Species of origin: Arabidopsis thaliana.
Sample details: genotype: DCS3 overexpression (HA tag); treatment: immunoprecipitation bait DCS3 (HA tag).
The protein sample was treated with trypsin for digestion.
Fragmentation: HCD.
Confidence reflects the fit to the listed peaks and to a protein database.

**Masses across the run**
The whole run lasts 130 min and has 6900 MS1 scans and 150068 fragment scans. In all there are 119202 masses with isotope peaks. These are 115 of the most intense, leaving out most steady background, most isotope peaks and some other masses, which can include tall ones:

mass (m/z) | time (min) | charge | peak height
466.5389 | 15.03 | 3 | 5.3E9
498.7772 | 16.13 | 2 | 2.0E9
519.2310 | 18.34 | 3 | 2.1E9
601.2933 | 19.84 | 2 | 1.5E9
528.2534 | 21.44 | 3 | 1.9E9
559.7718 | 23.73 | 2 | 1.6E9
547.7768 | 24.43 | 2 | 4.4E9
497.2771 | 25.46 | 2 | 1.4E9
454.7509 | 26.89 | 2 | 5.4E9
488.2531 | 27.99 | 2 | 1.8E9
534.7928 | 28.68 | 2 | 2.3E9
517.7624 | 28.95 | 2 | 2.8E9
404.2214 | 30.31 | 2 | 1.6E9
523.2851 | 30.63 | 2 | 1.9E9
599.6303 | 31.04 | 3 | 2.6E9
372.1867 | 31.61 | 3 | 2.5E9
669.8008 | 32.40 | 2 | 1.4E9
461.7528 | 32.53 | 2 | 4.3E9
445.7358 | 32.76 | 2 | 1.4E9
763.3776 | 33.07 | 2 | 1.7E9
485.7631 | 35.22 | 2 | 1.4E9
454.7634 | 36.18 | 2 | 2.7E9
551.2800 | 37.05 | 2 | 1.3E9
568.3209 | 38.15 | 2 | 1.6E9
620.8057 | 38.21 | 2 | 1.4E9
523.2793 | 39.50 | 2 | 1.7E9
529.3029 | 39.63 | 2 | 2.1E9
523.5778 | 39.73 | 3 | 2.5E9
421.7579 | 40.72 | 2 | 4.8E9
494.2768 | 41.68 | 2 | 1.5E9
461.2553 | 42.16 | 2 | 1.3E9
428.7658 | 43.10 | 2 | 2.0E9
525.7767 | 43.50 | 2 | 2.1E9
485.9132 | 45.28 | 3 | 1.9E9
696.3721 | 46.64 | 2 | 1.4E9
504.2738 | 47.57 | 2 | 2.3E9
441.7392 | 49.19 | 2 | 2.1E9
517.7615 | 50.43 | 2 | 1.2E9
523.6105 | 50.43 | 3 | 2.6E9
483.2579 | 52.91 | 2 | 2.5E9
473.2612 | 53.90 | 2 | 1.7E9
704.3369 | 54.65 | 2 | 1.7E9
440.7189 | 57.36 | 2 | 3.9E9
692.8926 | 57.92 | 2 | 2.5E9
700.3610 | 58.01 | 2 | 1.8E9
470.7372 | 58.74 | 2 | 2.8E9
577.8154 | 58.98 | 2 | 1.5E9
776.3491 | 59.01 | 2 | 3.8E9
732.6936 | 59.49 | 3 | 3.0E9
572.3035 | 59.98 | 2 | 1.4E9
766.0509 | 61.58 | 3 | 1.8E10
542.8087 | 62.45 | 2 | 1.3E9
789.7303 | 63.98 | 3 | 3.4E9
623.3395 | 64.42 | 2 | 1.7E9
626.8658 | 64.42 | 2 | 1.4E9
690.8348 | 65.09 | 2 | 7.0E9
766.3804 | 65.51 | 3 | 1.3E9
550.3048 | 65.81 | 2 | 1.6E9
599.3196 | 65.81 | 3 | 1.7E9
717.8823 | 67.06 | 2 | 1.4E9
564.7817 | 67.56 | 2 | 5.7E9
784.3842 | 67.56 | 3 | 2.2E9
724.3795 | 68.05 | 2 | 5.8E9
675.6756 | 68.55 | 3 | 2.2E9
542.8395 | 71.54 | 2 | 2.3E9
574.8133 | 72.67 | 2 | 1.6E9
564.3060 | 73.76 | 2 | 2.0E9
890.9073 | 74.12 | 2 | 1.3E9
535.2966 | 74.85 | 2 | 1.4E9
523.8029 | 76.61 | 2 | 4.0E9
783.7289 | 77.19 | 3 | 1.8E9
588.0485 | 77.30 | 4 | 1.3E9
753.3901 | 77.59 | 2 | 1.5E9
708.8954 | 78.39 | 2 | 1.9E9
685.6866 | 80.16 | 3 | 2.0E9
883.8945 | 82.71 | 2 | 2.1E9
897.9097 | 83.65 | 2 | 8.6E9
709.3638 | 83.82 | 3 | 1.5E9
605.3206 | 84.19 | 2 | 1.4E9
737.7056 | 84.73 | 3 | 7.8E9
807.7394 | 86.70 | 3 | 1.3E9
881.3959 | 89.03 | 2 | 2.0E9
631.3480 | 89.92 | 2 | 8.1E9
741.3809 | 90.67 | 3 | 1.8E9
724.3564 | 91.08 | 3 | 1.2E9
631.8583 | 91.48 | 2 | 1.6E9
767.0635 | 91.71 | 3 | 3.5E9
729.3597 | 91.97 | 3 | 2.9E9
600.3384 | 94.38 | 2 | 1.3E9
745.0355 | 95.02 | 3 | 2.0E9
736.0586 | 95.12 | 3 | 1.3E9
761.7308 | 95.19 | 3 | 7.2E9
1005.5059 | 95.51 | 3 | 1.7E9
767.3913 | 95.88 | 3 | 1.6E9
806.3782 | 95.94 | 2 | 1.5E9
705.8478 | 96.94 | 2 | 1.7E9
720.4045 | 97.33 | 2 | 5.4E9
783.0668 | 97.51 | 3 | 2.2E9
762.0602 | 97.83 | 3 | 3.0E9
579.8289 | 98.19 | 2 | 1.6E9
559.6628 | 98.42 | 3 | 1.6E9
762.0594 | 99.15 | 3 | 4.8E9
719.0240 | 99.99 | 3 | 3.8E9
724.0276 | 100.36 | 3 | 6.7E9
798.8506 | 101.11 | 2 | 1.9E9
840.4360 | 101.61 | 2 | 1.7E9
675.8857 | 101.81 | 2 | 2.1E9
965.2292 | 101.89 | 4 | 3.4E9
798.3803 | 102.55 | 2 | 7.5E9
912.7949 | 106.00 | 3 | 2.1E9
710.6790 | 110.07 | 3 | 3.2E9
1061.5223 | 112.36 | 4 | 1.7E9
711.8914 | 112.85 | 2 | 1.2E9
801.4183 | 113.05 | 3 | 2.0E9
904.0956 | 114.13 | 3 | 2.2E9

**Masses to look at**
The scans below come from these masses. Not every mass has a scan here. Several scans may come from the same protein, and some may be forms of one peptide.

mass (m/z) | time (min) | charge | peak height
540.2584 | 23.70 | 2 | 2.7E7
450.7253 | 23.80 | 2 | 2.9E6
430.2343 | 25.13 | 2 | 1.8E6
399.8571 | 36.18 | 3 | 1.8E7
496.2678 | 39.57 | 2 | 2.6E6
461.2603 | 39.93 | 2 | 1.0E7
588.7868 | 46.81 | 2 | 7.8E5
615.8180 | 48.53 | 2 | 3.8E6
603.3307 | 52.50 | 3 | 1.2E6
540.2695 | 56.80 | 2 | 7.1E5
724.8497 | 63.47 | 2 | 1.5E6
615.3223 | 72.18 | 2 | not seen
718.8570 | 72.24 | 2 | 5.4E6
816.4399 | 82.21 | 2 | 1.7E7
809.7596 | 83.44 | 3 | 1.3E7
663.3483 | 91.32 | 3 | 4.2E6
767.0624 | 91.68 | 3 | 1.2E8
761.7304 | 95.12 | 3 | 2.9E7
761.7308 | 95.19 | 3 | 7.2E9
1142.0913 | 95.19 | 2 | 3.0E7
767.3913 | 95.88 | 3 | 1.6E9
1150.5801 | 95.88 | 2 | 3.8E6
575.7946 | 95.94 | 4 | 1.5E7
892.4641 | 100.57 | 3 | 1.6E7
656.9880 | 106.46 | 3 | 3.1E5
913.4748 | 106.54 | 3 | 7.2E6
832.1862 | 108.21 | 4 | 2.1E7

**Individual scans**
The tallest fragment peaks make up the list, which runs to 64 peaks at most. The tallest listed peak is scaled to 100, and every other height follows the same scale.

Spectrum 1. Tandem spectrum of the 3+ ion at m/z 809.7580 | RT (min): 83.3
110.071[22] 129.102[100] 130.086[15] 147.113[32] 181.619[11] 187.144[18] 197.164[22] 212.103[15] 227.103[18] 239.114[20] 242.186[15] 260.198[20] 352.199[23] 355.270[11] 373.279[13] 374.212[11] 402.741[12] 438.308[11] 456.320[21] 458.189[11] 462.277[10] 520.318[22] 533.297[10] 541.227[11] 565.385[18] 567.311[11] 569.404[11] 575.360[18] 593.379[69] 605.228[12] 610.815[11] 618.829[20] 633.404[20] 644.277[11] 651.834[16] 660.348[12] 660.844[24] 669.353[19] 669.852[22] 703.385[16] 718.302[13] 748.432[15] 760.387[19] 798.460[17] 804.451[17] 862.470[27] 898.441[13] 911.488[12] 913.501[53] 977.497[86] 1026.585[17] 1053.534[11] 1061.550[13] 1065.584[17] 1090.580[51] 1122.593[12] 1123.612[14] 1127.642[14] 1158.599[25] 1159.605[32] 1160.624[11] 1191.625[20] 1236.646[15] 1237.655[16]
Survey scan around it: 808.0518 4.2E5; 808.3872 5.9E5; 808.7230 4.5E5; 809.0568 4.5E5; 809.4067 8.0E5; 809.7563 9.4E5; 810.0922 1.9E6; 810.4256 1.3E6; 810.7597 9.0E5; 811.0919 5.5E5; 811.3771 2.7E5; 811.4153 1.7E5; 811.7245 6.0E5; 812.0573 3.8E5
Rank 1: KIITHPNFNGNTLDNDIM[Oxidation]LIK (0.99)
Source protein: Trypsin (P00761, Sus scrofa), a common contaminant
Interpreted peaks: [(110.071, "imm(H)"), (129.102, "y1-18"), (130.086, "y1-17"), (147.113, "y1"), (187.144, "y3^2+"), (212.103, "int(PN)"), (239.114, "int(TH)"), (242.186, "b2"), (260.198, "y2"), (352.199, "int(ITH)"), (355.270, "b3"), (373.279, "y3"), (374.212, "int(IM[Oxidation]L)"), (402.741, "b7^2+"), (438.308, "b4-18"), (456.320, "b4"), (458.189, "int(LDND)"), (520.318, "y4"), (533.297, "b9^2+"), (565.385, "a5"), (569.404, "y5-64"), (575.360, "b5-18"), (593.379, "b5"), (618.829, "b11^2+"), (633.404, "y5"), (644.277, "int(PNFNGN)"), (660.348, "b12-18^2+"), (660.844, "b12-17^2+"), (669.353, "b12^2+"), (669.852, "b12^2+ isotope"), (748.432, "y6"), (862.470, "y7"), (913.501, "y8-64"), (977.497, "y8"), (1026.585, "y9-64"), (1065.584, "b9"), (1090.580, "y9"), (1122.593, "b10"), (1191.625, "y10"), (1236.646, "b11"), (1237.655, "b11 isotope")]

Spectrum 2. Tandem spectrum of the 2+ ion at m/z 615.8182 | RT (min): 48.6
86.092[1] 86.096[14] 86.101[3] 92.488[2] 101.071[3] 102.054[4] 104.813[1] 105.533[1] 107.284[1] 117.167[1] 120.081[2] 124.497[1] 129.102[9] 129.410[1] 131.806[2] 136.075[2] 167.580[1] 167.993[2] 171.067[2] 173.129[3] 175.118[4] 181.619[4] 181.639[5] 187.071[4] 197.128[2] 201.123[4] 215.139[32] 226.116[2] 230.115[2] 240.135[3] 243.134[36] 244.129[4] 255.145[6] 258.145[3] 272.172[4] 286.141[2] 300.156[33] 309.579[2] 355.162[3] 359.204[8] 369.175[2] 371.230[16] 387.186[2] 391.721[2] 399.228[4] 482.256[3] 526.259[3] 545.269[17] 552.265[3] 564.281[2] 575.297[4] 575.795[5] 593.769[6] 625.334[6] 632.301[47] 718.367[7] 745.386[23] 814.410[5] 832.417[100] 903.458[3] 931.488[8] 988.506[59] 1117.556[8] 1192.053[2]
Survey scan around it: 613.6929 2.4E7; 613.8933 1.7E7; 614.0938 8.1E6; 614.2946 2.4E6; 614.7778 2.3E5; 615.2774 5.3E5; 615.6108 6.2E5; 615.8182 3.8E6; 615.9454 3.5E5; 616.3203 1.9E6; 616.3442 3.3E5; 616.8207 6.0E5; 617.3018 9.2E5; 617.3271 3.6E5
Rank 1: LEGVSLSGESPR (0.99)
Source protein: Photolyase/cryptochrome alpha/beta domain-containing protein (C24_LOCUS19173, A0A5S9XVP4)
Interpreted peaks: [(86.096, "imm(L/I)"), (102.054, "imm(E)"), (173.129, "int(SL-28)"), (175.118, "y1"), (187.071, "int(EG)"), (201.123, "int(SL)"), (215.139, "a2"), (240.135, "int(LSG-18)"), (243.134, "b2"), (244.129, "int(GVS)"), (255.145, "y2-17"), (258.145, "int(LSG)"), (272.172, "y2"), (286.141, "int(EGV)"), (300.156, "b3"), (359.204, "y3"), (371.230, "a4"), (387.186, "int(LSGE)"), (399.228, "b4"), (545.269, "y5"), (632.301, "y6"), (745.386, "y7"), (814.410, "y8-18"), (832.417, "y8"), (931.488, "y9"), (988.506, "y10"), (1117.556, "y11")]

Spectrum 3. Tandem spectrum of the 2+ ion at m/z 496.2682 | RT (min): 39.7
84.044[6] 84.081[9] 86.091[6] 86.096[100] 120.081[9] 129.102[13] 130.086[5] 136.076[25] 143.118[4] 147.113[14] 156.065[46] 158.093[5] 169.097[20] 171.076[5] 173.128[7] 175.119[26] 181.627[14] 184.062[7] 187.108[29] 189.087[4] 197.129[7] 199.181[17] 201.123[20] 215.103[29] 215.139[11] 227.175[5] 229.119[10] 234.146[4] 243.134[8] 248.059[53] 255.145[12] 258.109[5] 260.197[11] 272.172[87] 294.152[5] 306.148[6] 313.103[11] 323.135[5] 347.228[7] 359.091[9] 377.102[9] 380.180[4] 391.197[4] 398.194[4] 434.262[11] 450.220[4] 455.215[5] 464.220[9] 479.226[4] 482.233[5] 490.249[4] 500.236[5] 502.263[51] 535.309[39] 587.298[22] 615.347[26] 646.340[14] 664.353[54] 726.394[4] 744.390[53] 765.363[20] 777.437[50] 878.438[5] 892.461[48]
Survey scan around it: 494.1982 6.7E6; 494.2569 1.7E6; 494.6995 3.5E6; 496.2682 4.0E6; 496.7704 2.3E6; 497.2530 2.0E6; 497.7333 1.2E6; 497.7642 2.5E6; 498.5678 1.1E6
Rank 1: VDIETSSLK (0.99)
Source protein: hypothetical protein (AT9943_LOCUS7077, A0A7G2EA16)
Interpreted peaks: [(84.044, "imm(E-18)"), (84.081, "imm(K-17)"), (86.096, "imm(L/I)"), (129.102, "y1-18"), (130.086, "y1-17"), (147.113, "y1"), (187.108, "a2"), (215.103, "b2"), (260.197, "y2"), (347.228, "y3"), (434.262, "y4"), (535.309, "y5"), (646.340, "y6-18"), (664.353, "y6"), (777.437, "y7"), (892.461, "y8")]

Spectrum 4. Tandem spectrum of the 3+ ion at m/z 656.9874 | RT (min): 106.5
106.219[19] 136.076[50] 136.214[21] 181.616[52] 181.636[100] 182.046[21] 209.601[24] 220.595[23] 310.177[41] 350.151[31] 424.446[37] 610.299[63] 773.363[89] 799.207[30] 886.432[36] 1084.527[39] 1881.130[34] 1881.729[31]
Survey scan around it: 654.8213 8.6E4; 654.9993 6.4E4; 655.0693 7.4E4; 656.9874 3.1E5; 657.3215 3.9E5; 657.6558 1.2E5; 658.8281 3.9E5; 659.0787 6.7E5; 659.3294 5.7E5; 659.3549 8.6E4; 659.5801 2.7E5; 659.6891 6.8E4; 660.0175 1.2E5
Rank 1: LPANVAAGMEELYWNYK (0.90)
Source protein: Glycerol-3-phosphate acyltransferase, chloroplastic (ATS1, Q43307)
Interpreted peaks: [(136.076, "imm(Y)"), (310.177, "y2"), (610.299, "y4"), (773.363, "y5"), (886.432, "y6")]

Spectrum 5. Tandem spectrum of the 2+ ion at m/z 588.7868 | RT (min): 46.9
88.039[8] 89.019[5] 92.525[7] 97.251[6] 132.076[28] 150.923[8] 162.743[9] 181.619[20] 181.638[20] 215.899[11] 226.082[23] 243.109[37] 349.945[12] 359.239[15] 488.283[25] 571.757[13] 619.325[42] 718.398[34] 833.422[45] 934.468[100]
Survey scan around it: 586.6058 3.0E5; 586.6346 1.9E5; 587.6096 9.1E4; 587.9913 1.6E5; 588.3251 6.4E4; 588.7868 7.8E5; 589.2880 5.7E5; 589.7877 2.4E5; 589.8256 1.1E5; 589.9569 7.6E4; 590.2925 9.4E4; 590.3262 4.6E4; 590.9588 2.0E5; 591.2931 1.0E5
Rank 1: NQTDVMEIAR (0.99)
Source protein: hypothetical protein (AT9943_LOCUS2172, A0A7G2DVX9)
Interpreted peaks: [(88.039, "imm(D)"), (226.082, "b2-17"), (243.109, "b2"), (359.239, "y3"), (488.283, "y4"), (619.325, "y5"), (718.398, "y6"), (833.422, "y7"), (934.468, "y8")]

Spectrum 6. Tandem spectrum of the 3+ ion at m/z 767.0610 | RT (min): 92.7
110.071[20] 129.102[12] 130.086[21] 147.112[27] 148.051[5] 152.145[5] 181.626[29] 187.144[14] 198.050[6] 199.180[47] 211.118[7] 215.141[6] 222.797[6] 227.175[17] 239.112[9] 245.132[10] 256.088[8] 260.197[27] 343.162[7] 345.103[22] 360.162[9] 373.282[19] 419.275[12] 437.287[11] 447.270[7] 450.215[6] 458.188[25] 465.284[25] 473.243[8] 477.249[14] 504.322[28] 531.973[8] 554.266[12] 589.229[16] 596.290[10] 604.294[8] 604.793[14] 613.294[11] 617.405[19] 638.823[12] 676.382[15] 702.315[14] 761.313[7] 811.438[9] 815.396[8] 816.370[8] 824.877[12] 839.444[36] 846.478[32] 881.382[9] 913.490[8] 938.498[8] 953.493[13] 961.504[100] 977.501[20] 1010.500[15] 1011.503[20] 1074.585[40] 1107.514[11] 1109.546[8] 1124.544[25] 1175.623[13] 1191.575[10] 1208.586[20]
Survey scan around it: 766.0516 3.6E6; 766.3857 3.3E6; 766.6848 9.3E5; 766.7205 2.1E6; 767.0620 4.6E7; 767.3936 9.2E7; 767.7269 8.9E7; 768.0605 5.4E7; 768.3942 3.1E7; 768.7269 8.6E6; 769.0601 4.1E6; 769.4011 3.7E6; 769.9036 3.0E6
Relative to scan 1, this peptide measures about 128.09 Da lighter. Recurring here: that scan's y1, y2, y3 and y3^2+. Moved by the same mass: scan 1's b3 to 227.175 (b2 here), b5 to 465.284 (b4 here).
Rank 1: IITHP[Oxidation]NFNGNTLDNDIMLIK (0.60)
Source protein: Trypsin (P00761, Sus scrofa), a common contaminant, if the peptide is right
Interpreted peaks: [(110.071, "imm(H)"), (129.102, "y1-18"), (130.086, "y1-17"), (147.112, "y1"), (187.144, "y3^2+"), (199.180, "a2"), (211.118, "int(TH-28)"), (215.141, "int(IT)"), (227.175, "b2"), (239.112, "int(TH)"), (245.132, "int(IM)"), (260.197, "y2"), (343.162, "int(LDN)"), (345.103, "int(DND)"), (360.162, "int(DIM)"), (373.282, "y3"), (437.287, "a4"), (447.270, "b4-18"), (458.188, "int(LDND)"), (465.284, "b4"), (473.243, "int(DIML)"), (477.249, "b8^2+"), (504.322, "y4"), (554.266, "b10-17^2+"), (604.294, "b11-18^2+"), (604.793, "b11-17^2+"), (613.294, "b11^2+"), (617.405, "y5"), (839.444, "b7"), (846.478, "y7"), (953.493, "b8"), (961.504, "y8"), (1010.500, "b9"), (1011.503, "b18-18^2+"), (1074.585, "y9"), (1107.514, "b10-17"), (1124.544, "b10"), (1175.623, "y10"), (1208.586, "b11-17")]

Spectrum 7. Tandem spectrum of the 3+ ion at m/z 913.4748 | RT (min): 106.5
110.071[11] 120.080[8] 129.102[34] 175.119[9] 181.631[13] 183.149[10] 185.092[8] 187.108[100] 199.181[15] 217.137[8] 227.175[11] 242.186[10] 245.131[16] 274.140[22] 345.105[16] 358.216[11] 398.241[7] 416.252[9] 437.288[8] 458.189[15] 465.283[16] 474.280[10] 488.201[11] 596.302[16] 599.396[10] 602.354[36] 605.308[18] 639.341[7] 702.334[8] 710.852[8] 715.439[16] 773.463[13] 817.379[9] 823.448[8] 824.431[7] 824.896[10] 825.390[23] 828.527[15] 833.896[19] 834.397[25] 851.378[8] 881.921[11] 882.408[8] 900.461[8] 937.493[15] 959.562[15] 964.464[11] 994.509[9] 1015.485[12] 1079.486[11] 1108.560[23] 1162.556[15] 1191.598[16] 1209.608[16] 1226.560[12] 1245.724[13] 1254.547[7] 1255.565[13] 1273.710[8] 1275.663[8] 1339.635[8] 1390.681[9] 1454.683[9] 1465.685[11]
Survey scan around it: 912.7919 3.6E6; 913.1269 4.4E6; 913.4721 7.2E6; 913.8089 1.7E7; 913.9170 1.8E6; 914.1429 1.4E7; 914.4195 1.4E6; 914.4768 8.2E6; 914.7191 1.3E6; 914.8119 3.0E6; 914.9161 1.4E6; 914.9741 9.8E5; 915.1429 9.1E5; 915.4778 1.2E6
Rank 1: IITHPNFNGNTLDNDIMLIKLSSPA (0.99)
Source protein: Trypsin (P00761, Sus scrofa), a common contaminant
Interpreted peaks: [(110.071, "imm(H)"), (120.080, "imm(F)"), (185.092, "int(SP)"), (187.108, "y2"), (199.181, "a2"), (217.137, "int(IM-28)"), (227.175, "b2"), (242.186, "int(IK)"), (245.131, "int(IM)"), (274.140, "y3"), (345.105, "int(DND)"), (358.216, "y7^2+"), (416.252, "int(KLSS)"), (437.288, "a4"), (458.189, "int(LDND)"), (465.283, "b4"), (596.302, "b11-18^2+"), (602.354, "y6"), (605.308, "b11^2+"), (710.852, "b13-17^2+"), (715.439, "y7"), (823.448, "b7"), (824.896, "b15-18^2+"), (825.390, "b15-17^2+"), (828.527, "y8"), (833.896, "b15^2+"), (834.397, "b15^2+ isotope"), (881.921, "b16-17^2+"), (937.493, "b8"), (959.562, "y9"), (994.509, "b9"), (1108.560, "b10"), (1191.598, "b11-18"), (1209.608, "b11")]

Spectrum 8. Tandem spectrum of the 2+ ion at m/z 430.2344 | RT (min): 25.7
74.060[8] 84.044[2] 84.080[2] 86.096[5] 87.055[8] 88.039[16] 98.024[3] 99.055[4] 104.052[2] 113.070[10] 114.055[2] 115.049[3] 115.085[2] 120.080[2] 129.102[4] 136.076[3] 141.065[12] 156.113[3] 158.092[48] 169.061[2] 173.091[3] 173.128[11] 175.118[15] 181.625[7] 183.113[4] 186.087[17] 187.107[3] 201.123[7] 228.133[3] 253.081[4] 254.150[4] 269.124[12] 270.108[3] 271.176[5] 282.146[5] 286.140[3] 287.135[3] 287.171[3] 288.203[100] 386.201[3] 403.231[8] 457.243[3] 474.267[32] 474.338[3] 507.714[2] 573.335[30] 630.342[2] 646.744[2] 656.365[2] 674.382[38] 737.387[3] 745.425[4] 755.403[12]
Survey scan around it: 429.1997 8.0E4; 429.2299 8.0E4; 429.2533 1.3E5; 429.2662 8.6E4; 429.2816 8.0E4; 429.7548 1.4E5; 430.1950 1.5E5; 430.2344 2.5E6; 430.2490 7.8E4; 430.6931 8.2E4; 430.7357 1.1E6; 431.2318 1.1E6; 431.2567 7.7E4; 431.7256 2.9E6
Rank 1: NATVADLR (0.99)
Source protein: serine O-acetyltransferase (AT9943_LOCUS22353, A0A7G2FN35)
Interpreted peaks: [(74.060, "imm(T)"), (86.096, "imm(L/I)"), (87.055, "a1"), (88.039, "imm(D)"), (158.092, "a2"), (169.061, "b2-17"), (173.091, "int(AT)"), (173.128, "int(TV-28)"), (175.118, "y1"), (183.113, "int(TV-18)"), (186.087, "b2"), (201.123, "int(TV)"), (269.124, "b3-18"), (270.108, "b3-17"), (271.176, "y2-17"), (286.140, "int(VAD)"), (287.135, "b3"), (287.171, "y5^2+"), (288.203, "y2"), (386.201, "b4"), (403.231, "y3"), (457.243, "b5"), (474.267, "y4"), (573.335, "y5"), (674.382, "y6"), (745.425, "y7")]

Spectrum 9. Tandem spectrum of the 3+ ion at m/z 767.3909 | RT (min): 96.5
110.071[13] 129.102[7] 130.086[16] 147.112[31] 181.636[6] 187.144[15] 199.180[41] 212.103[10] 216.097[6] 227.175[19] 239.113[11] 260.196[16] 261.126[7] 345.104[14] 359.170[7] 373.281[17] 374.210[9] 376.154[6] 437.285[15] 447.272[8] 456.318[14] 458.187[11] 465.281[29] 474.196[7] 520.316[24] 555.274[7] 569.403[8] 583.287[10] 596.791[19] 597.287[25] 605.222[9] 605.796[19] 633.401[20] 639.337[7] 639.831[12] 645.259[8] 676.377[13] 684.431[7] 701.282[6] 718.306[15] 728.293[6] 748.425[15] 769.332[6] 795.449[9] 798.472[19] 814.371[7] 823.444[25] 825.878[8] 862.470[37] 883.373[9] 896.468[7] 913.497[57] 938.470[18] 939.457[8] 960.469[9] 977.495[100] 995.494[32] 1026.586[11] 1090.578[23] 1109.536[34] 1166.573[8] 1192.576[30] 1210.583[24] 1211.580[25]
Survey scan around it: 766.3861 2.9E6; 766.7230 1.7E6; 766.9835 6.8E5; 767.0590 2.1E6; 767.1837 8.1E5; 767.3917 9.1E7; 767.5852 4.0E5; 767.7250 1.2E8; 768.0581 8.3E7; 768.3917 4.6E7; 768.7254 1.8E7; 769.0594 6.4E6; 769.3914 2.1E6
Compared with scan 1, this peptide measures about 127.10 Da lighter. Shared peaks include scan 1's y3, y3^2+, y4, y5, y6, y7, y8 and y9. Shifted by that mass, divided by the ion's charge: scan 1's b9 to 938.470 (b8 here), b10 to 995.494 (b9 here), b11 to 1109.536 (b10 here), b11^2+ to 555.274 (b10^2+ here), b12^2+ to 605.796 (b11^2+ here).
Rank 1: IITHPNFN[Deamidated]GNTLDNDIM[Oxidation]LIK (0.99)
Source protein: Trypsin (P00761, Sus scrofa), a common contaminant
Interpreted peaks: [(110.071, "imm(H)"), (129.102, "y1-18"), (130.086, "y1-17"), (147.112, "y1"), (187.144, "y3^2+"), (199.180, "a2"), (212.103, "int(PN)"), (216.097, "int(NT)"), (227.175, "b2"), (239.113, "int(TH)"), (260.196, "y2"), (261.126, "int(IM[Oxidation])"), (345.104, "int(DND)"), (359.170, "int(PNF)"), (373.281, "y3"), (374.210, "int(IM[Oxidation]L)"), (376.154, "int(DIM[Oxidation])"), (437.285, "a4"), (447.272, "b4-18"), (456.318, "y4-64"), (458.187, "int(LDND)"), (465.281, "b4"), (474.196, "int(PNFN[Deamidated])"), (520.316, "y4"), (555.274, "b10^2+"), (569.403, "y5-64"), (596.791, "b11-18^2+"), (597.287, "b11-17^2+"), (605.796, "b11^2+"), (633.401, "y5"), (645.259, "int(PNFN[Deamidated]GN)"), (676.377, "b6"), (684.431, "y6-64"), (748.425, "y6"), (795.449, "a7"), (798.472, "y7-64"), (823.444, "b7"), (825.878, "b15-17^2+"), (862.470, "y7"), (913.497, "y8-64"), (938.470, "b8"), (960.469, "y8-17"), (977.495, "y8"), (995.494, "b9"), (1026.586, "y9-64"), (1090.578, "y9"), (1109.536, "b10"), (1192.576, "b11-18"), (1210.583, "b11"), (1211.580, "b11 isotope")]

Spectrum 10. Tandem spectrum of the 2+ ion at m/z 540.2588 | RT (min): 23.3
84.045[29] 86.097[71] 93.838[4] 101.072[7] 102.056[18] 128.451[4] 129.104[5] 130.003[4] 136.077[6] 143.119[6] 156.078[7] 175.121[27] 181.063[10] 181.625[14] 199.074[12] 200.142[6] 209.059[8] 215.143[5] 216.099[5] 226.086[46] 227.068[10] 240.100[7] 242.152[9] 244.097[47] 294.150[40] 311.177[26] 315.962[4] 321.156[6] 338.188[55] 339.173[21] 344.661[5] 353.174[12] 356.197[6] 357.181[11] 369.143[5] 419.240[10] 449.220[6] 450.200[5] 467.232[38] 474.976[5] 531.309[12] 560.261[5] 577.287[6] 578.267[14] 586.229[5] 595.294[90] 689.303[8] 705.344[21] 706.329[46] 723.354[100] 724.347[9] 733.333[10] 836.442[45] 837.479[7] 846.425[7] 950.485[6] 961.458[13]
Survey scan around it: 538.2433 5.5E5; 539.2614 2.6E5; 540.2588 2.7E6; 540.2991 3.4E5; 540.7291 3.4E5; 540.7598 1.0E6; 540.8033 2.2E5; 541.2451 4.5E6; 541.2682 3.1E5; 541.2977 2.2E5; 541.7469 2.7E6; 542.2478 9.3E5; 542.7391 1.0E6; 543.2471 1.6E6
Rank 1: ENIQQEYR (0.99)
Source protein: Syntaxin-132 (SYP132, Q8VZU2)
Interpreted peaks: [(84.045, "imm(E-18)"), (86.097, "imm(L/I)"), (101.072, "imm(Q)"), (102.056, "a1"), (136.077, "imm(Y)"), (175.121, "y1"), (216.099, "a2"), (226.086, "b2-18"), (227.068, "b2-17"), (242.152, "int(IQ)"), (244.097, "b2"), (338.188, "y2"), (339.173, "b3-18"), (353.174, "y5-18^2+"), (356.197, "int(NIQ)"), (357.181, "b3"), (449.220, "y3-18"), (467.232, "y3"), (577.287, "y4-18"), (578.267, "y4-17"), (595.294, "y4"), (705.344, "y5-18"), (706.329, "y5-17"), (723.354, "y5"), (836.442, "y6"), (950.485, "y7")]

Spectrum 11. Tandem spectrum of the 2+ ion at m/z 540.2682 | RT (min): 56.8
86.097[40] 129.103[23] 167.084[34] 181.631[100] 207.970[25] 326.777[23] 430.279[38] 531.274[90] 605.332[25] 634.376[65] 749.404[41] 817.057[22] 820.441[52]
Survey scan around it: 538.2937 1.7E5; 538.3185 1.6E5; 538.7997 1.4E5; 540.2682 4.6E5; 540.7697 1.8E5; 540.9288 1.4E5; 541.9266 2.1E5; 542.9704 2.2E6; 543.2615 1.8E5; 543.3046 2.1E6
Rank 1: QMADGFAAIR (0.90)
Source protein: Phytochrome B (PHYB, P14713)
Interpreted peaks: [(86.097, "imm(L/I)"), (430.279, "y4"), (634.376, "y6"), (749.404, "y7"), (820.441, "y8")]

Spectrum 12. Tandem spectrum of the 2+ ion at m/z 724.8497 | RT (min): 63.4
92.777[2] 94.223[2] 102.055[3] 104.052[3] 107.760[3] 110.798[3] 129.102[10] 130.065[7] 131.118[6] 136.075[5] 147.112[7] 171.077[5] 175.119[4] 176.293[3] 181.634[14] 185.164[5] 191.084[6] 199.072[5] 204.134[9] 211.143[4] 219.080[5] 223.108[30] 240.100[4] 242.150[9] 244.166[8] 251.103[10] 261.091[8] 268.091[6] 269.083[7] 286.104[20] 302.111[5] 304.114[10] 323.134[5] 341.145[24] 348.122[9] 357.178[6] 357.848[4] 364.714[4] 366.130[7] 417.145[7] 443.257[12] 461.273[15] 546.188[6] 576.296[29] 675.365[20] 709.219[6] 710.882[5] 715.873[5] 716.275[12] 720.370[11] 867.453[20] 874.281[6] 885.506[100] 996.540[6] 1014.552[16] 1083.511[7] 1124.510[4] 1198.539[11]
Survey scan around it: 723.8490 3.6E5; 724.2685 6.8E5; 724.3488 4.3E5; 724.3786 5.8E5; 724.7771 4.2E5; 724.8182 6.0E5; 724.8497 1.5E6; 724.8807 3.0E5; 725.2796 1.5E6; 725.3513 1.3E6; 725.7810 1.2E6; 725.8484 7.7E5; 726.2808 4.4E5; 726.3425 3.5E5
Rank 1: ESSMEPIVDGSLGK (0.99)
Source protein: Photolyase/cryptochrome alpha/beta domain-containing protein (C24_LOCUS19173, A0A5S9XVP4)
Interpreted peaks: [(102.055, "a1"), (104.052, "imm(M)"), (129.102, "y1-18"), (147.112, "y1"), (191.084, "int(SM-28)"), (199.072, "b2-18"), (204.134, "y2"), (211.143, "int(PI)"), (219.080, "int(SM)"), (261.091, "int(ME)"), (286.104, "b3-18"), (304.114, "b3"), (348.122, "int(SME)"), (417.145, "b4-18"), (443.257, "y9^2+"), (461.273, "y5"), (546.188, "b5-18"), (576.296, "y6"), (675.365, "y7"), (885.506, "y9"), (996.540, "y10-18"), (1014.552, "y10")]

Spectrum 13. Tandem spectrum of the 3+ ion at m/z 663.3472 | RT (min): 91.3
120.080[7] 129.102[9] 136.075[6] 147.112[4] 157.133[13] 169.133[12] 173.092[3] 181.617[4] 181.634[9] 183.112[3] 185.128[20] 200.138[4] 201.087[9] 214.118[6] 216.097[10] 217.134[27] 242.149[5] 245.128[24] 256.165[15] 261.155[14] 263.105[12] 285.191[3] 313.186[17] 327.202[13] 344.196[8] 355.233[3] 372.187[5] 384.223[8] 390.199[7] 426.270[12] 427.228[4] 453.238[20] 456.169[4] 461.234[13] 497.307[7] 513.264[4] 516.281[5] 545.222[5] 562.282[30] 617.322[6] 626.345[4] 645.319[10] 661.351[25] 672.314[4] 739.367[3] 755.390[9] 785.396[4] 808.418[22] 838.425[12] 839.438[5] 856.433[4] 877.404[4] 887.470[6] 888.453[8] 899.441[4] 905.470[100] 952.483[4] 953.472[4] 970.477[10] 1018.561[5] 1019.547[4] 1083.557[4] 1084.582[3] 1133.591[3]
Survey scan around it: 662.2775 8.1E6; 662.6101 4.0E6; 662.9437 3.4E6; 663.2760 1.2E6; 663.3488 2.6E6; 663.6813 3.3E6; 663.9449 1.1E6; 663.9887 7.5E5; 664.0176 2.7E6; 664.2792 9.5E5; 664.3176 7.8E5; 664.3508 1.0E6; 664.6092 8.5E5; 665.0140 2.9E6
Rank 1: IAAAVAEETNLPFVTAENK (0.99)
Source protein: Fumarate hydratase 1, mitochondrial (FUM1, P93033) (or a close relative)
Interpreted peaks: [(120.080, "imm(F)"), (129.102, "y1-18"), (147.112, "y1"), (157.133, "a2"), (173.092, "int(TA)"), (185.128, "b2"), (201.087, "int(AE)"), (214.118, "int(AAA)"), (216.097, "int(TN)"), (217.134, "int(PF-28)"), (242.149, "int(AAV)"), (245.128, "int(PF)"), (256.165, "b3"), (261.155, "y2"), (313.186, "int(AAAV)"), (327.202, "b4"), (344.196, "int(PFV)"), (372.187, "y3-18"), (390.199, "y3"), (426.270, "b5"), (453.238, "y8^2+"), (461.234, "y4"), (497.307, "b6"), (516.281, "int(PFVTA)"), (562.282, "y5"), (617.322, "y11^2+"), (626.345, "b7"), (645.319, "int(PFVTAE)"), (661.351, "y6"), (755.390, "b8"), (808.418, "y7"), (838.425, "b9-18"), (856.433, "b9"), (905.470, "y8"), (970.477, "b10"), (1018.561, "y9"), (1083.557, "b11")]

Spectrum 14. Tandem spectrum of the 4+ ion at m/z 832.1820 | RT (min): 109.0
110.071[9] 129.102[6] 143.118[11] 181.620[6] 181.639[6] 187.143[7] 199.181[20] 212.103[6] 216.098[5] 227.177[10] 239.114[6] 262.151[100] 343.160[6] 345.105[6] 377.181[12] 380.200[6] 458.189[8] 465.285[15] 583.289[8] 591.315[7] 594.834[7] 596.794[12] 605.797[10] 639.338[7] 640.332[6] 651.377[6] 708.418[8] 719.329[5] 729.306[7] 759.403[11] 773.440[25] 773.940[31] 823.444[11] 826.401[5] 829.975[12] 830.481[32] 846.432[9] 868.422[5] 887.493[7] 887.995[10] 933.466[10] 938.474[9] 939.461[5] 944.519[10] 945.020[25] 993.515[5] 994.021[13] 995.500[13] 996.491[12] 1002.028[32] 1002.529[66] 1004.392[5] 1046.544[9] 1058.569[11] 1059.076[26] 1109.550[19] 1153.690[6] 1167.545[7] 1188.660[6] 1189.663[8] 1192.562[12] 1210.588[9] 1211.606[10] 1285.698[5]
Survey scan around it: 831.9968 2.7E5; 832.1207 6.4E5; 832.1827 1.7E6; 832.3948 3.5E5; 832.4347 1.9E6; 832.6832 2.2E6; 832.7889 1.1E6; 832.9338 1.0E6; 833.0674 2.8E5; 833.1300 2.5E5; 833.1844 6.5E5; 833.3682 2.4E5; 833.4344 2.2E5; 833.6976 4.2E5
Rank 1: IITHPNFNGNTLDNDIMLIKLSSP[Oxidation]ATLNSR (0.20) / IITHPNFNGNTLDNDIM[Oxidation]LIKLSSPATLNSR (0.15)
Positional isomers that this scan does not fully resolve.
Source protein: Trypsin (P00761, Sus scrofa), a common contaminant, if the peptide is right
Interpreted peaks (top candidate): [(110.071, "imm(H)"), (199.181, "a2"), (212.103, "int(PN)"), (216.098, "int(NT)"), (227.177, "b2"), (239.114, "int(TH)"), (262.151, "y2"), (343.160, "int(LDN)"), (345.105, "int(DND)"), (458.189, "int(LDND)"), (465.285, "b4"), (596.794, "b11-17^2+"), (708.418, "y13^2+"), (773.940, "y14^2+"), (823.444, "b7"), (830.481, "y15^2+"), (887.995, "y16^2+"), (945.020, "y17^2+"), (993.515, "y18-18^2+"), (994.021, "y18-17^2+"), (1002.529, "y18^2+"), (1059.076, "y19^2+"), (1189.663, "y11")]

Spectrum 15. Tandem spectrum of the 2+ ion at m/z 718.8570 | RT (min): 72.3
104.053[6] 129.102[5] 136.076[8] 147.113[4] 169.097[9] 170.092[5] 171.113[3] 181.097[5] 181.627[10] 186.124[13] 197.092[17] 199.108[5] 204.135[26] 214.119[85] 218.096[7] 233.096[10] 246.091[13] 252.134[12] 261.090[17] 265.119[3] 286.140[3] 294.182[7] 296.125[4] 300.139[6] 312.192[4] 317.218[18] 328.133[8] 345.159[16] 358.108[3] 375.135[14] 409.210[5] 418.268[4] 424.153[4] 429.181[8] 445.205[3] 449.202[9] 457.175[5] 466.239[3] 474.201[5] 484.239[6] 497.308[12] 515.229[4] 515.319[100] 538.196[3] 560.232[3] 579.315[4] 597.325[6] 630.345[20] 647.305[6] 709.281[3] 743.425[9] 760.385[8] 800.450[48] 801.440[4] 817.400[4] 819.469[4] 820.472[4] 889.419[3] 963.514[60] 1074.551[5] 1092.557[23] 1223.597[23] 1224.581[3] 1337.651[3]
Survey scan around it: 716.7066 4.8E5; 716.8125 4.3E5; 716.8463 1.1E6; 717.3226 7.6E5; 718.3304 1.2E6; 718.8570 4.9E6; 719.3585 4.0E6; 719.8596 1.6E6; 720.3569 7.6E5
Rank 1: VNMEYGLDPTIGK (0.99)
Source protein: Fumarate hydratase 1, mitochondrial (FUM1, P93033)
Interpreted peaks: [(104.053, "imm(M)"), (129.102, "y1-18"), (136.076, "imm(Y)"), (147.113, "y1"), (171.113, "int(GL)"), (181.097, "int(PT-18)"), (186.124, "a2"), (197.092, "b2-17"), (199.108, "int(PT)"), (204.135, "y2"), (214.119, "b2"), (218.096, "int(NM-28)"), (233.096, "int(ME-28)"), (246.091, "int(NM)"), (261.090, "int(ME)"), (286.140, "int(GLD)"), (294.182, "int(PTI-18)"), (312.192, "int(PTI)"), (317.218, "y3"), (328.133, "b3-17"), (345.159, "b3"), (375.135, "int(NME)"), (418.268, "y4"), (424.153, "int(MEY)"), (449.202, "int(YGLD)"), (457.175, "b4-17"), (474.201, "b4"), (497.308, "y5-18"), (515.319, "y5"), (538.196, "int(NMEY)"), (630.345, "y6"), (743.425, "y7"), (800.450, "y8"), (963.514, "y9"), (1074.551, "y10-18"), (1092.557, "y10"), (1223.597, "y11"), (1337.651, "y12")]

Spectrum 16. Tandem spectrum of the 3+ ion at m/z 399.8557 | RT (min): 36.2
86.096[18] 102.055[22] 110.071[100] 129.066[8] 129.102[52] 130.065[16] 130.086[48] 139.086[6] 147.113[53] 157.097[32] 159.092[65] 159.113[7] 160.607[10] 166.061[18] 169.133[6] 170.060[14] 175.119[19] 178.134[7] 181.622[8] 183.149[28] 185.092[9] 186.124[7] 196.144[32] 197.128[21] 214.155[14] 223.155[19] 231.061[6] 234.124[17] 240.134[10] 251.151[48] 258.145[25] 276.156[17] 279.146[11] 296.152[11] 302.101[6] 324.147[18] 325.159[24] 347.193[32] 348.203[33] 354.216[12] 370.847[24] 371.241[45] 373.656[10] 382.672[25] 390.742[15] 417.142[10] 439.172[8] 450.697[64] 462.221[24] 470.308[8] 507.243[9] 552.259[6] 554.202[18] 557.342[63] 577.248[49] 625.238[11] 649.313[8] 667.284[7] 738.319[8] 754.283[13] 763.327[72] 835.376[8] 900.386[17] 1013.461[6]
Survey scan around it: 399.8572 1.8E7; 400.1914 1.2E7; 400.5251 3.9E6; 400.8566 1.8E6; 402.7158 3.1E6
Rank 1: SPLHWDDAEK (0.99)
Source protein: Protein LUTEIN DEFICIENT 5, chloroplastic (CYP97A3, Q93VK5)
Interpreted peaks: [(86.096, "imm(L/I)"), (102.055, "imm(E)"), (110.071, "imm(H)"), (129.102, "y1-18"), (130.086, "y1-17"), (147.113, "y1"), (157.097, "a2"), (159.092, "imm(W)"), (185.092, "b2"), (223.155, "int(LH-28)"), (231.061, "int(DD)"), (251.151, "int(LH)"), (258.145, "y2-18"), (276.156, "y2"), (296.152, "int(HW-28)"), (302.101, "int(DDA)"), (324.147, "int(HW)"), (347.193, "y3"), (348.203, "int(PLH)"), (370.847, "y9^3+"), (373.656, "y6-17^2+"), (417.142, "int(WDD)"), (439.172, "int(HWD)"), (450.697, "y7^2+"), (462.221, "y4"), (507.243, "y8^2+"), (552.259, "int(LHWD)"), (554.202, "int(HWDD)"), (577.248, "y5"), (649.313, "int(PLHWD)"), (763.327, "y6"), (900.386, "y7")]

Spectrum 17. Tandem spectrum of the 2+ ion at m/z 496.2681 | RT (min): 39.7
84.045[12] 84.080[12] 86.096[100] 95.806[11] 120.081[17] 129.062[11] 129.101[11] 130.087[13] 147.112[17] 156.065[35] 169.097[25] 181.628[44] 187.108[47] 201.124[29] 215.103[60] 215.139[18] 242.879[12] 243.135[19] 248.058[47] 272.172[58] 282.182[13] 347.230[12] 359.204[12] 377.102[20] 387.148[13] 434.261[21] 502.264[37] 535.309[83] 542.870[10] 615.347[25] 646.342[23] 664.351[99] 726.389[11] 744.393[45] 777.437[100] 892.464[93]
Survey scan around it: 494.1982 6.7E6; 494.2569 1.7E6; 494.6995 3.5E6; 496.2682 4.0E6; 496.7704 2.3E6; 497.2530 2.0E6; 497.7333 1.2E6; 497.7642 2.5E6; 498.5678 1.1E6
The same precursor as scan 3 and at about the same time. Shared peaks include scan 3's b2, y1, y3, y4, y5, y6, y7 and y8.
Rank 1: VDIETSSLK (0.99)
Source protein: hypothetical protein (AT9943_LOCUS7077, A0A7G2EA16)
Interpreted peaks: [(84.045, "imm(E-18)"), (84.080, "imm(K-17)"), (86.096, "imm(L/I)"), (129.101, "y1-18"), (130.087, "y1-17"), (147.112, "y1"), (187.108, "a2"), (201.124, "int(SL)"), (215.103, "b2"), (215.139, "int(IE-28)"), (243.135, "int(IE)"), (347.230, "y3"), (434.261, "y4"), (535.309, "y5"), (646.342, "y6-18"), (664.351, "y6"), (777.437, "y7"), (892.464, "y8")]

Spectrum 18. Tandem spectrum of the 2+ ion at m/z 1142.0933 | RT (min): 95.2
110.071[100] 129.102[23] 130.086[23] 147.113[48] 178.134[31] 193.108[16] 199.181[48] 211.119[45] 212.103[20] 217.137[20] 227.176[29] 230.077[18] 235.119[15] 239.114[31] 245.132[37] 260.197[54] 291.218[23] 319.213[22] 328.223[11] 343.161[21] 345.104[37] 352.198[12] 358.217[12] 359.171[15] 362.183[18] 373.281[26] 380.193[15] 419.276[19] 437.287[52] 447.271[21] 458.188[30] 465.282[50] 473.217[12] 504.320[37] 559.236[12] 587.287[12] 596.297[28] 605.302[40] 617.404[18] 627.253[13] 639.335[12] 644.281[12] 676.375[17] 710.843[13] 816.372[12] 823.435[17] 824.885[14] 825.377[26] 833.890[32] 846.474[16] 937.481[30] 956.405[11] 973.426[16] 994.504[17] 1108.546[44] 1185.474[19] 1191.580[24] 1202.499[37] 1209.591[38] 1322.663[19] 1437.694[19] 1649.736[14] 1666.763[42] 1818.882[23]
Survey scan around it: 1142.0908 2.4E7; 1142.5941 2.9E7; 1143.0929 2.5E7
Against scan 7, this peptide measures about 455.23 Da lighter. Shared peaks include scan 7's b4, b7, b8, b9, b10, b11, b11^2+ and b15^2+. Moved by the same mass: that scan's y9 to 504.320 (y4 here).
Rank 1: IITHPNFNGNTLDNDIMLIK (0.99)
Source protein: Trypsin (P00761, Sus scrofa), a common contaminant
Interpreted peaks: [(110.071, "imm(H)"), (129.102, "y1-18"), (130.086, "y1-17"), (147.113, "y1"), (199.181, "a2"), (211.119, "int(TH-28)"), (212.103, "int(PN)"), (217.137, "int(IM-28)"), (227.176, "b2"), (230.077, "int(DN)"), (235.119, "int(HP)"), (239.114, "int(TH)"), (245.132, "int(IM)"), (260.197, "y2"), (328.223, "b3"), (343.161, "int(LDN)"), (345.104, "int(DND)"), (352.198, "int(ITH)"), (358.217, "int(IML)"), (359.171, "int(PNF)"), (373.281, "y3"), (437.287, "a4"), (447.271, "b4-18"), (458.188, "int(LDND)"), (465.282, "b4"), (504.320, "y4"), (596.297, "b11-18^2+"), (605.302, "b11^2+"), (617.404, "y5"), (644.281, "int(PNFNGN)"), (676.375, "b6"), (710.843, "b13-17^2+"), (823.435, "b7"), (824.885, "b15-18^2+"), (825.377, "b15-17^2+"), (833.890, "b15^2+"), (846.474, "y7"), (937.481, "b8"), (994.504, "b9"), (1108.546, "b10"), (1191.580, "b11-18"), (1209.591, "b11"), (1322.663, "b12"), (1437.694, "b13"), (1649.736, "b15-17"), (1666.763, "b15"), (1818.882, "y16")]

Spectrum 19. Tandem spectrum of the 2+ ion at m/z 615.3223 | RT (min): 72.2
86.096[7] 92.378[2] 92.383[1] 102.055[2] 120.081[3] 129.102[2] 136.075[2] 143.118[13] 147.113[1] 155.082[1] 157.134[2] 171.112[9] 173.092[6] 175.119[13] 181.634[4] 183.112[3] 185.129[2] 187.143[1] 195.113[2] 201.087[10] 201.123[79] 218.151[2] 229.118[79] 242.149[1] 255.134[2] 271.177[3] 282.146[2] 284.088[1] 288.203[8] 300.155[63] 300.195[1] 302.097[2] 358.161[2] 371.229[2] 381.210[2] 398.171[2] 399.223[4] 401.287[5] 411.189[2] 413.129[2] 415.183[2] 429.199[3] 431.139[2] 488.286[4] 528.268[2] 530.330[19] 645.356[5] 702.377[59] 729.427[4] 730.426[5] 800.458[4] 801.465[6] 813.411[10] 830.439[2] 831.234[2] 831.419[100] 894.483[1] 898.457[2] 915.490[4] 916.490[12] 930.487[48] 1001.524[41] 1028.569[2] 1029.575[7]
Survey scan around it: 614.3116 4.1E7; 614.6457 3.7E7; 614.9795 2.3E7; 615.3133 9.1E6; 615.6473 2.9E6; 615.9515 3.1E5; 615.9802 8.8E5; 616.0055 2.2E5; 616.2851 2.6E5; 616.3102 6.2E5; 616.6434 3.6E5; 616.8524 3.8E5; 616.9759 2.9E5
Rank 1: none found

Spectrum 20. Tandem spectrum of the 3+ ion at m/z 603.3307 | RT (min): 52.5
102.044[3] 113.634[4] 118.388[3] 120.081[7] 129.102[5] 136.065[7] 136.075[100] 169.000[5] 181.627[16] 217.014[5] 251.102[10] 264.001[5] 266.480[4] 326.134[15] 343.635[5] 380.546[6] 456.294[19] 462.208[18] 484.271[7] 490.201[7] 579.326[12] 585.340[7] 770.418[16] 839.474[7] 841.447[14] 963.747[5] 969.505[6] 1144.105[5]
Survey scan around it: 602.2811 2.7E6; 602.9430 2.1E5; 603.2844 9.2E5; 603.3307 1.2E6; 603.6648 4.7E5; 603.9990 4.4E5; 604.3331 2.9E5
Rank 1: KEIAHFLQAGQEPIAR (0.90)
Source protein: hypothetical protein (AT9943_LOCUS2172, A0A7G2DVX9)
Interpreted peaks: [(120.081, "imm(F)"), (456.294, "y4"), (484.271, "b8^2+"), (579.326, "b5"), (585.340, "y5"), (770.418, "y7"), (839.474, "b7"), (841.447, "y8"), (969.505, "y9")]

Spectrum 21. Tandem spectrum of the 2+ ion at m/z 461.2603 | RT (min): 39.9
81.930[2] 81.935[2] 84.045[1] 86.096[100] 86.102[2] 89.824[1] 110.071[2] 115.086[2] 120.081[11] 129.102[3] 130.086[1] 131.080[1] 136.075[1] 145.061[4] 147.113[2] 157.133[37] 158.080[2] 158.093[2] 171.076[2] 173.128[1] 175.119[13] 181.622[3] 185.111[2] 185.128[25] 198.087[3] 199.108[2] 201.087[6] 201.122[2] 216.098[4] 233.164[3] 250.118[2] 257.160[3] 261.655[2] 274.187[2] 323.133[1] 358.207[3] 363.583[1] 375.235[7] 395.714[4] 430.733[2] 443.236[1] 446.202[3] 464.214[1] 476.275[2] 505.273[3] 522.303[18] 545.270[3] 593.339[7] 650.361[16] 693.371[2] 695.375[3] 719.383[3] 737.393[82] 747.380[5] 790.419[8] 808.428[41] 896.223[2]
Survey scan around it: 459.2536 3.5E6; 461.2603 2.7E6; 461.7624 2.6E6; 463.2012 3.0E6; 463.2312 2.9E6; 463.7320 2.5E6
Rank 1: IASGAFTVR (0.99)
Source protein: Protein LUTEIN DEFICIENT 5, chloroplastic (CYP97A3, Q93VK5)
Interpreted peaks: [(86.096, "imm(L/I)"), (120.081, "imm(F)"), (145.061, "int(SG)"), (157.133, "a2"), (158.093, "y1-17"), (173.128, "int(TV-28)"), (175.119, "y1"), (185.128, "b2"), (198.087, "int(ASG-18)"), (201.122, "int(TV)"), (216.098, "int(ASG)"), (257.160, "y2-17"), (261.655, "y4^2+"), (274.187, "y2"), (358.207, "y3-17"), (375.235, "y3"), (395.714, "y8-18^2+"), (505.273, "y4-17"), (522.303, "y4"), (593.339, "y5"), (650.361, "y6"), (719.383, "y7-18"), (737.393, "y7"), (790.419, "y8-18"), (808.428, "y8")]

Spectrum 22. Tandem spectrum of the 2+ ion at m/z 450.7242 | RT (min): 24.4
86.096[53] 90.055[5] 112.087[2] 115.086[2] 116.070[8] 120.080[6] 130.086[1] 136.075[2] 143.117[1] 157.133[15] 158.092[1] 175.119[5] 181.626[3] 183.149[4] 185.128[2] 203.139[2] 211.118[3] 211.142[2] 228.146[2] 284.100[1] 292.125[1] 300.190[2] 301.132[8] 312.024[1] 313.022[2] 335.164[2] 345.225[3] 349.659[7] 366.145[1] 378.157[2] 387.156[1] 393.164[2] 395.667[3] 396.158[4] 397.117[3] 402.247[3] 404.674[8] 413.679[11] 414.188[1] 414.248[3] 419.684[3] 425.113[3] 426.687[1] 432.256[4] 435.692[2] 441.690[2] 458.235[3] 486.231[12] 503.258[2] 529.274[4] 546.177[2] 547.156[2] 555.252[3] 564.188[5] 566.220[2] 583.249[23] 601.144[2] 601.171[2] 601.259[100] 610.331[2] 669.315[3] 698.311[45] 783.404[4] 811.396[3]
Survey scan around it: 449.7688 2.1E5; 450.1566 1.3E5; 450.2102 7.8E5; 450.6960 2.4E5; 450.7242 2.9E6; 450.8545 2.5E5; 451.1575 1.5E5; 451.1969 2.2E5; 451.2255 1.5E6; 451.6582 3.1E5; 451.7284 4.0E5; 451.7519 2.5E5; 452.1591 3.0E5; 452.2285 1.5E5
Rank 1: AREEDPLA (0.99)
Source protein: hypothetical protein (At1g67785, A0A178W854)
Interpreted peaks: [(86.096, "imm(L/I)"), (90.055, "y1"), (112.087, "imm(R-17)"), (185.128, "y2-18"), (203.139, "y2"), (211.118, "b2-17"), (228.146, "b2"), (292.125, "b5-18^2+"), (300.190, "y3"), (301.132, "b5^2+"), (349.659, "b6^2+"), (458.235, "a4"), (486.231, "b4"), (583.249, "b5-18"), (601.259, "b5"), (698.311, "b6"), (783.404, "a7"), (811.396, "b7")]

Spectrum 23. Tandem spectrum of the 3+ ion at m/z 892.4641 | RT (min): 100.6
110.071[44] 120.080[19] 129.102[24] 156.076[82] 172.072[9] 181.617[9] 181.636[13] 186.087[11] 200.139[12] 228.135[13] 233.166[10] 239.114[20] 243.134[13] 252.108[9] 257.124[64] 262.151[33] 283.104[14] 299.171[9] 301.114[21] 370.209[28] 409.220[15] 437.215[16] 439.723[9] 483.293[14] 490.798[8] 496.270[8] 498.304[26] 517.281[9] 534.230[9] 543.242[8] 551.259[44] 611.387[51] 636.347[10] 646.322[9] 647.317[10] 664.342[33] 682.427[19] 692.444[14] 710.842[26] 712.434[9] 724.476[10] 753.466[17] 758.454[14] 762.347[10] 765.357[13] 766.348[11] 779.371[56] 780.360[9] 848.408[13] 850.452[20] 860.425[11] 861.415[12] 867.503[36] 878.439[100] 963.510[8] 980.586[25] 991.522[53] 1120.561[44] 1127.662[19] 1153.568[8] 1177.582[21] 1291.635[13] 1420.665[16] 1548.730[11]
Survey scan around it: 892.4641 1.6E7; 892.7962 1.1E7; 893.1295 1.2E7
Rank 1: LGEHNIDVLEGNEQFINAAKIITH (0.99)
Source protein: Trypsin (P00761, Sus scrofa), a common contaminant
Interpreted peaks: [(110.071, "imm(H)"), (120.080, "imm(F)"), (156.076, "y1"), (172.072, "int(GN)"), (186.087, "int(NA)"), (200.139, "int(AK)"), (228.135, "int(NI)"), (239.114, "y2-18"), (243.134, "int(LE)"), (252.108, "int(HN)"), (257.124, "y2"), (283.104, "int(EGN-18)"), (299.171, "int(INA)"), (301.114, "int(EGN)"), (370.209, "y3"), (409.220, "a4"), (437.215, "b4"), (439.723, "b8^2+"), (483.293, "y4"), (490.798, "y9^2+"), (496.270, "b9^2+"), (534.230, "b5-17"), (551.259, "b5"), (611.387, "y5"), (636.347, "a6"), (646.322, "b12^2+"), (647.317, "b6-17"), (664.342, "b6"), (682.427, "y6"), (710.842, "b13^2+"), (753.466, "y7"), (762.347, "b7-17"), (766.348, "b14-17^2+"), (779.371, "b7"), (848.408, "b15^2+"), (860.425, "b8-18"), (861.415, "b8-17"), (867.503, "y8"), (878.439, "b8"), (980.586, "y9"), (991.522, "b9"), (1120.561, "b10"), (1127.662, "y10"), (1177.582, "b11"), (1291.635, "b12"), (1420.665, "b13"), (1548.730, "b14")]

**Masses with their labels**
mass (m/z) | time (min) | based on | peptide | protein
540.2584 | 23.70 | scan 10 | ENIQQEYR | SYP132
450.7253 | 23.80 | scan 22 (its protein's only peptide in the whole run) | AREEDPLA | hypothetical protein (A0A178W854) (rests on one peptide)
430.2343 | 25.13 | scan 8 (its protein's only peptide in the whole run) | NATVADLR | serine O-acetyltransferase (A0A7G2FN35) (rests on one peptide)
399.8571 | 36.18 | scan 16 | SPLHWDDAEK | CYP97A3
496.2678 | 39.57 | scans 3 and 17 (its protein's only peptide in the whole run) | VDIETSSLK | hypothetical protein (A0A7G2EA16) (rests on one peptide)
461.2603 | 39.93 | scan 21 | IASGAFTVR | CYP97A3
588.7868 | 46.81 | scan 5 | NQTDVMEIAR | hypothetical protein (A0A7G2DVX9)
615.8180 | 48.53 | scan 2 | LEGVSLSGESPR | Photolyase/cryptochrome alpha/beta domain-containing protein (A0A5S9XVP4)
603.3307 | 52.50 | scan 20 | KEIAHFLQAGQEPIAR | hypothetical protein (A0A7G2DVX9)
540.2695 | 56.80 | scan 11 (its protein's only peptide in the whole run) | QMADGFAAIR | PHYB (rests on one peptide)
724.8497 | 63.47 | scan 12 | ESSMEPIVDGSLGK | Photolyase/cryptochrome alpha/beta domain-containing protein (A0A5S9XVP4)
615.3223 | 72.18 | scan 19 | unknown | -
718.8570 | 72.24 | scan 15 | VNMEYGLDPTIGK | FUM1
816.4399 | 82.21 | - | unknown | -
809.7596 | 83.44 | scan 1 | KIITHPNFNGNTLDNDIM[Oxidation]LIK | Trypsin (P00761) of Sus scrofa, a contaminant
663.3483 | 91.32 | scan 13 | IAAAVAEETNLPFVTAENK | FUM1 (or a close relative)
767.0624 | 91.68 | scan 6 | IITHP[Oxidation]NFNGNTLDNDIMLIK (uncertain) | Trypsin (P00761) of Sus scrofa, a contaminant, if the peptide is right
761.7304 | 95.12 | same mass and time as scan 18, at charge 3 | IITHPNFNGNTLDNDIMLIK | Trypsin (P00761) of Sus scrofa, a contaminant
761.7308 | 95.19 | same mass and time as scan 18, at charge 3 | IITHPNFNGNTLDNDIMLIK | Trypsin (P00761) of Sus scrofa, a contaminant
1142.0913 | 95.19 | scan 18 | IITHPNFNGNTLDNDIMLIK | Trypsin (P00761) of Sus scrofa, a contaminant
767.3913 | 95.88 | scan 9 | IITHPNFN[Deamidated]GNTLDNDIM[Oxidation]LIK | Trypsin (P00761) of Sus scrofa, a contaminant
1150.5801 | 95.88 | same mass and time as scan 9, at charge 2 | IITHPNFN[Deamidated]GNTLDNDIM[Oxidation]LIK | Trypsin (P00761) of Sus scrofa, a contaminant
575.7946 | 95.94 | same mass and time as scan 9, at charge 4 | IITHPNFN[Deamidated]GNTLDNDIM[Oxidation]LIK | Trypsin (P00761) of Sus scrofa, a contaminant
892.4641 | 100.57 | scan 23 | LGEHNIDVLEGNEQFINAAKIITH | Trypsin (P00761) of Sus scrofa, a contaminant
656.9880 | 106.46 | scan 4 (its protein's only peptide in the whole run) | LPANVAAGMEELYWNYK | ATS1 (rests on one peptide)
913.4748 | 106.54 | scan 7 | IITHPNFNGNTLDNDIMLIKLSSPA | Trypsin (P00761) of Sus scrofa, a contaminant
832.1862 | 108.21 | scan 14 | IITHPNFNGNTLDNDIMLIKLSSP[Oxidation]ATLNSR (only a guess) | Trypsin (P00761) of Sus scrofa, a contaminant, if the peptide is right

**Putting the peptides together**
- Scans 1, 7, 9, 18 and 23: 4 peptides of Trypsin (P00761, Sus scrofa), a common contaminant. These scans cover residues 58-102 of its 231 residues. Scans 6 and 14 may belong here too.
- Scans 2 and 12: 2 peptides of Photolyase/cryptochrome alpha/beta domain-containing protein (C24_LOCUS19173, A0A5S9XVP4). These scans cover residues 151-162 and 256-269 of its 696 residues.
- Scans 5 and 20: 2 peptides of hypothetical protein (AT9943_LOCUS2172, A0A7G2DVX9). These scans cover residues 54-69 and 283-292 of its 333 residues.
- Scans 13 and 15: 2 peptides of Fumarate hydratase 1, mitochondrial (FUM1, P93033). These scans cover residues 88-100 and 274-292 of its 492 residues. 1 of the peptides could also come from a close relative.
- Scans 16 and 21: 2 peptides of Protein LUTEIN DEFICIENT 5, chloroplastic (CYP97A3, Q93VK5). These scans cover residues 67-75 and 475-484 of its 595 residues.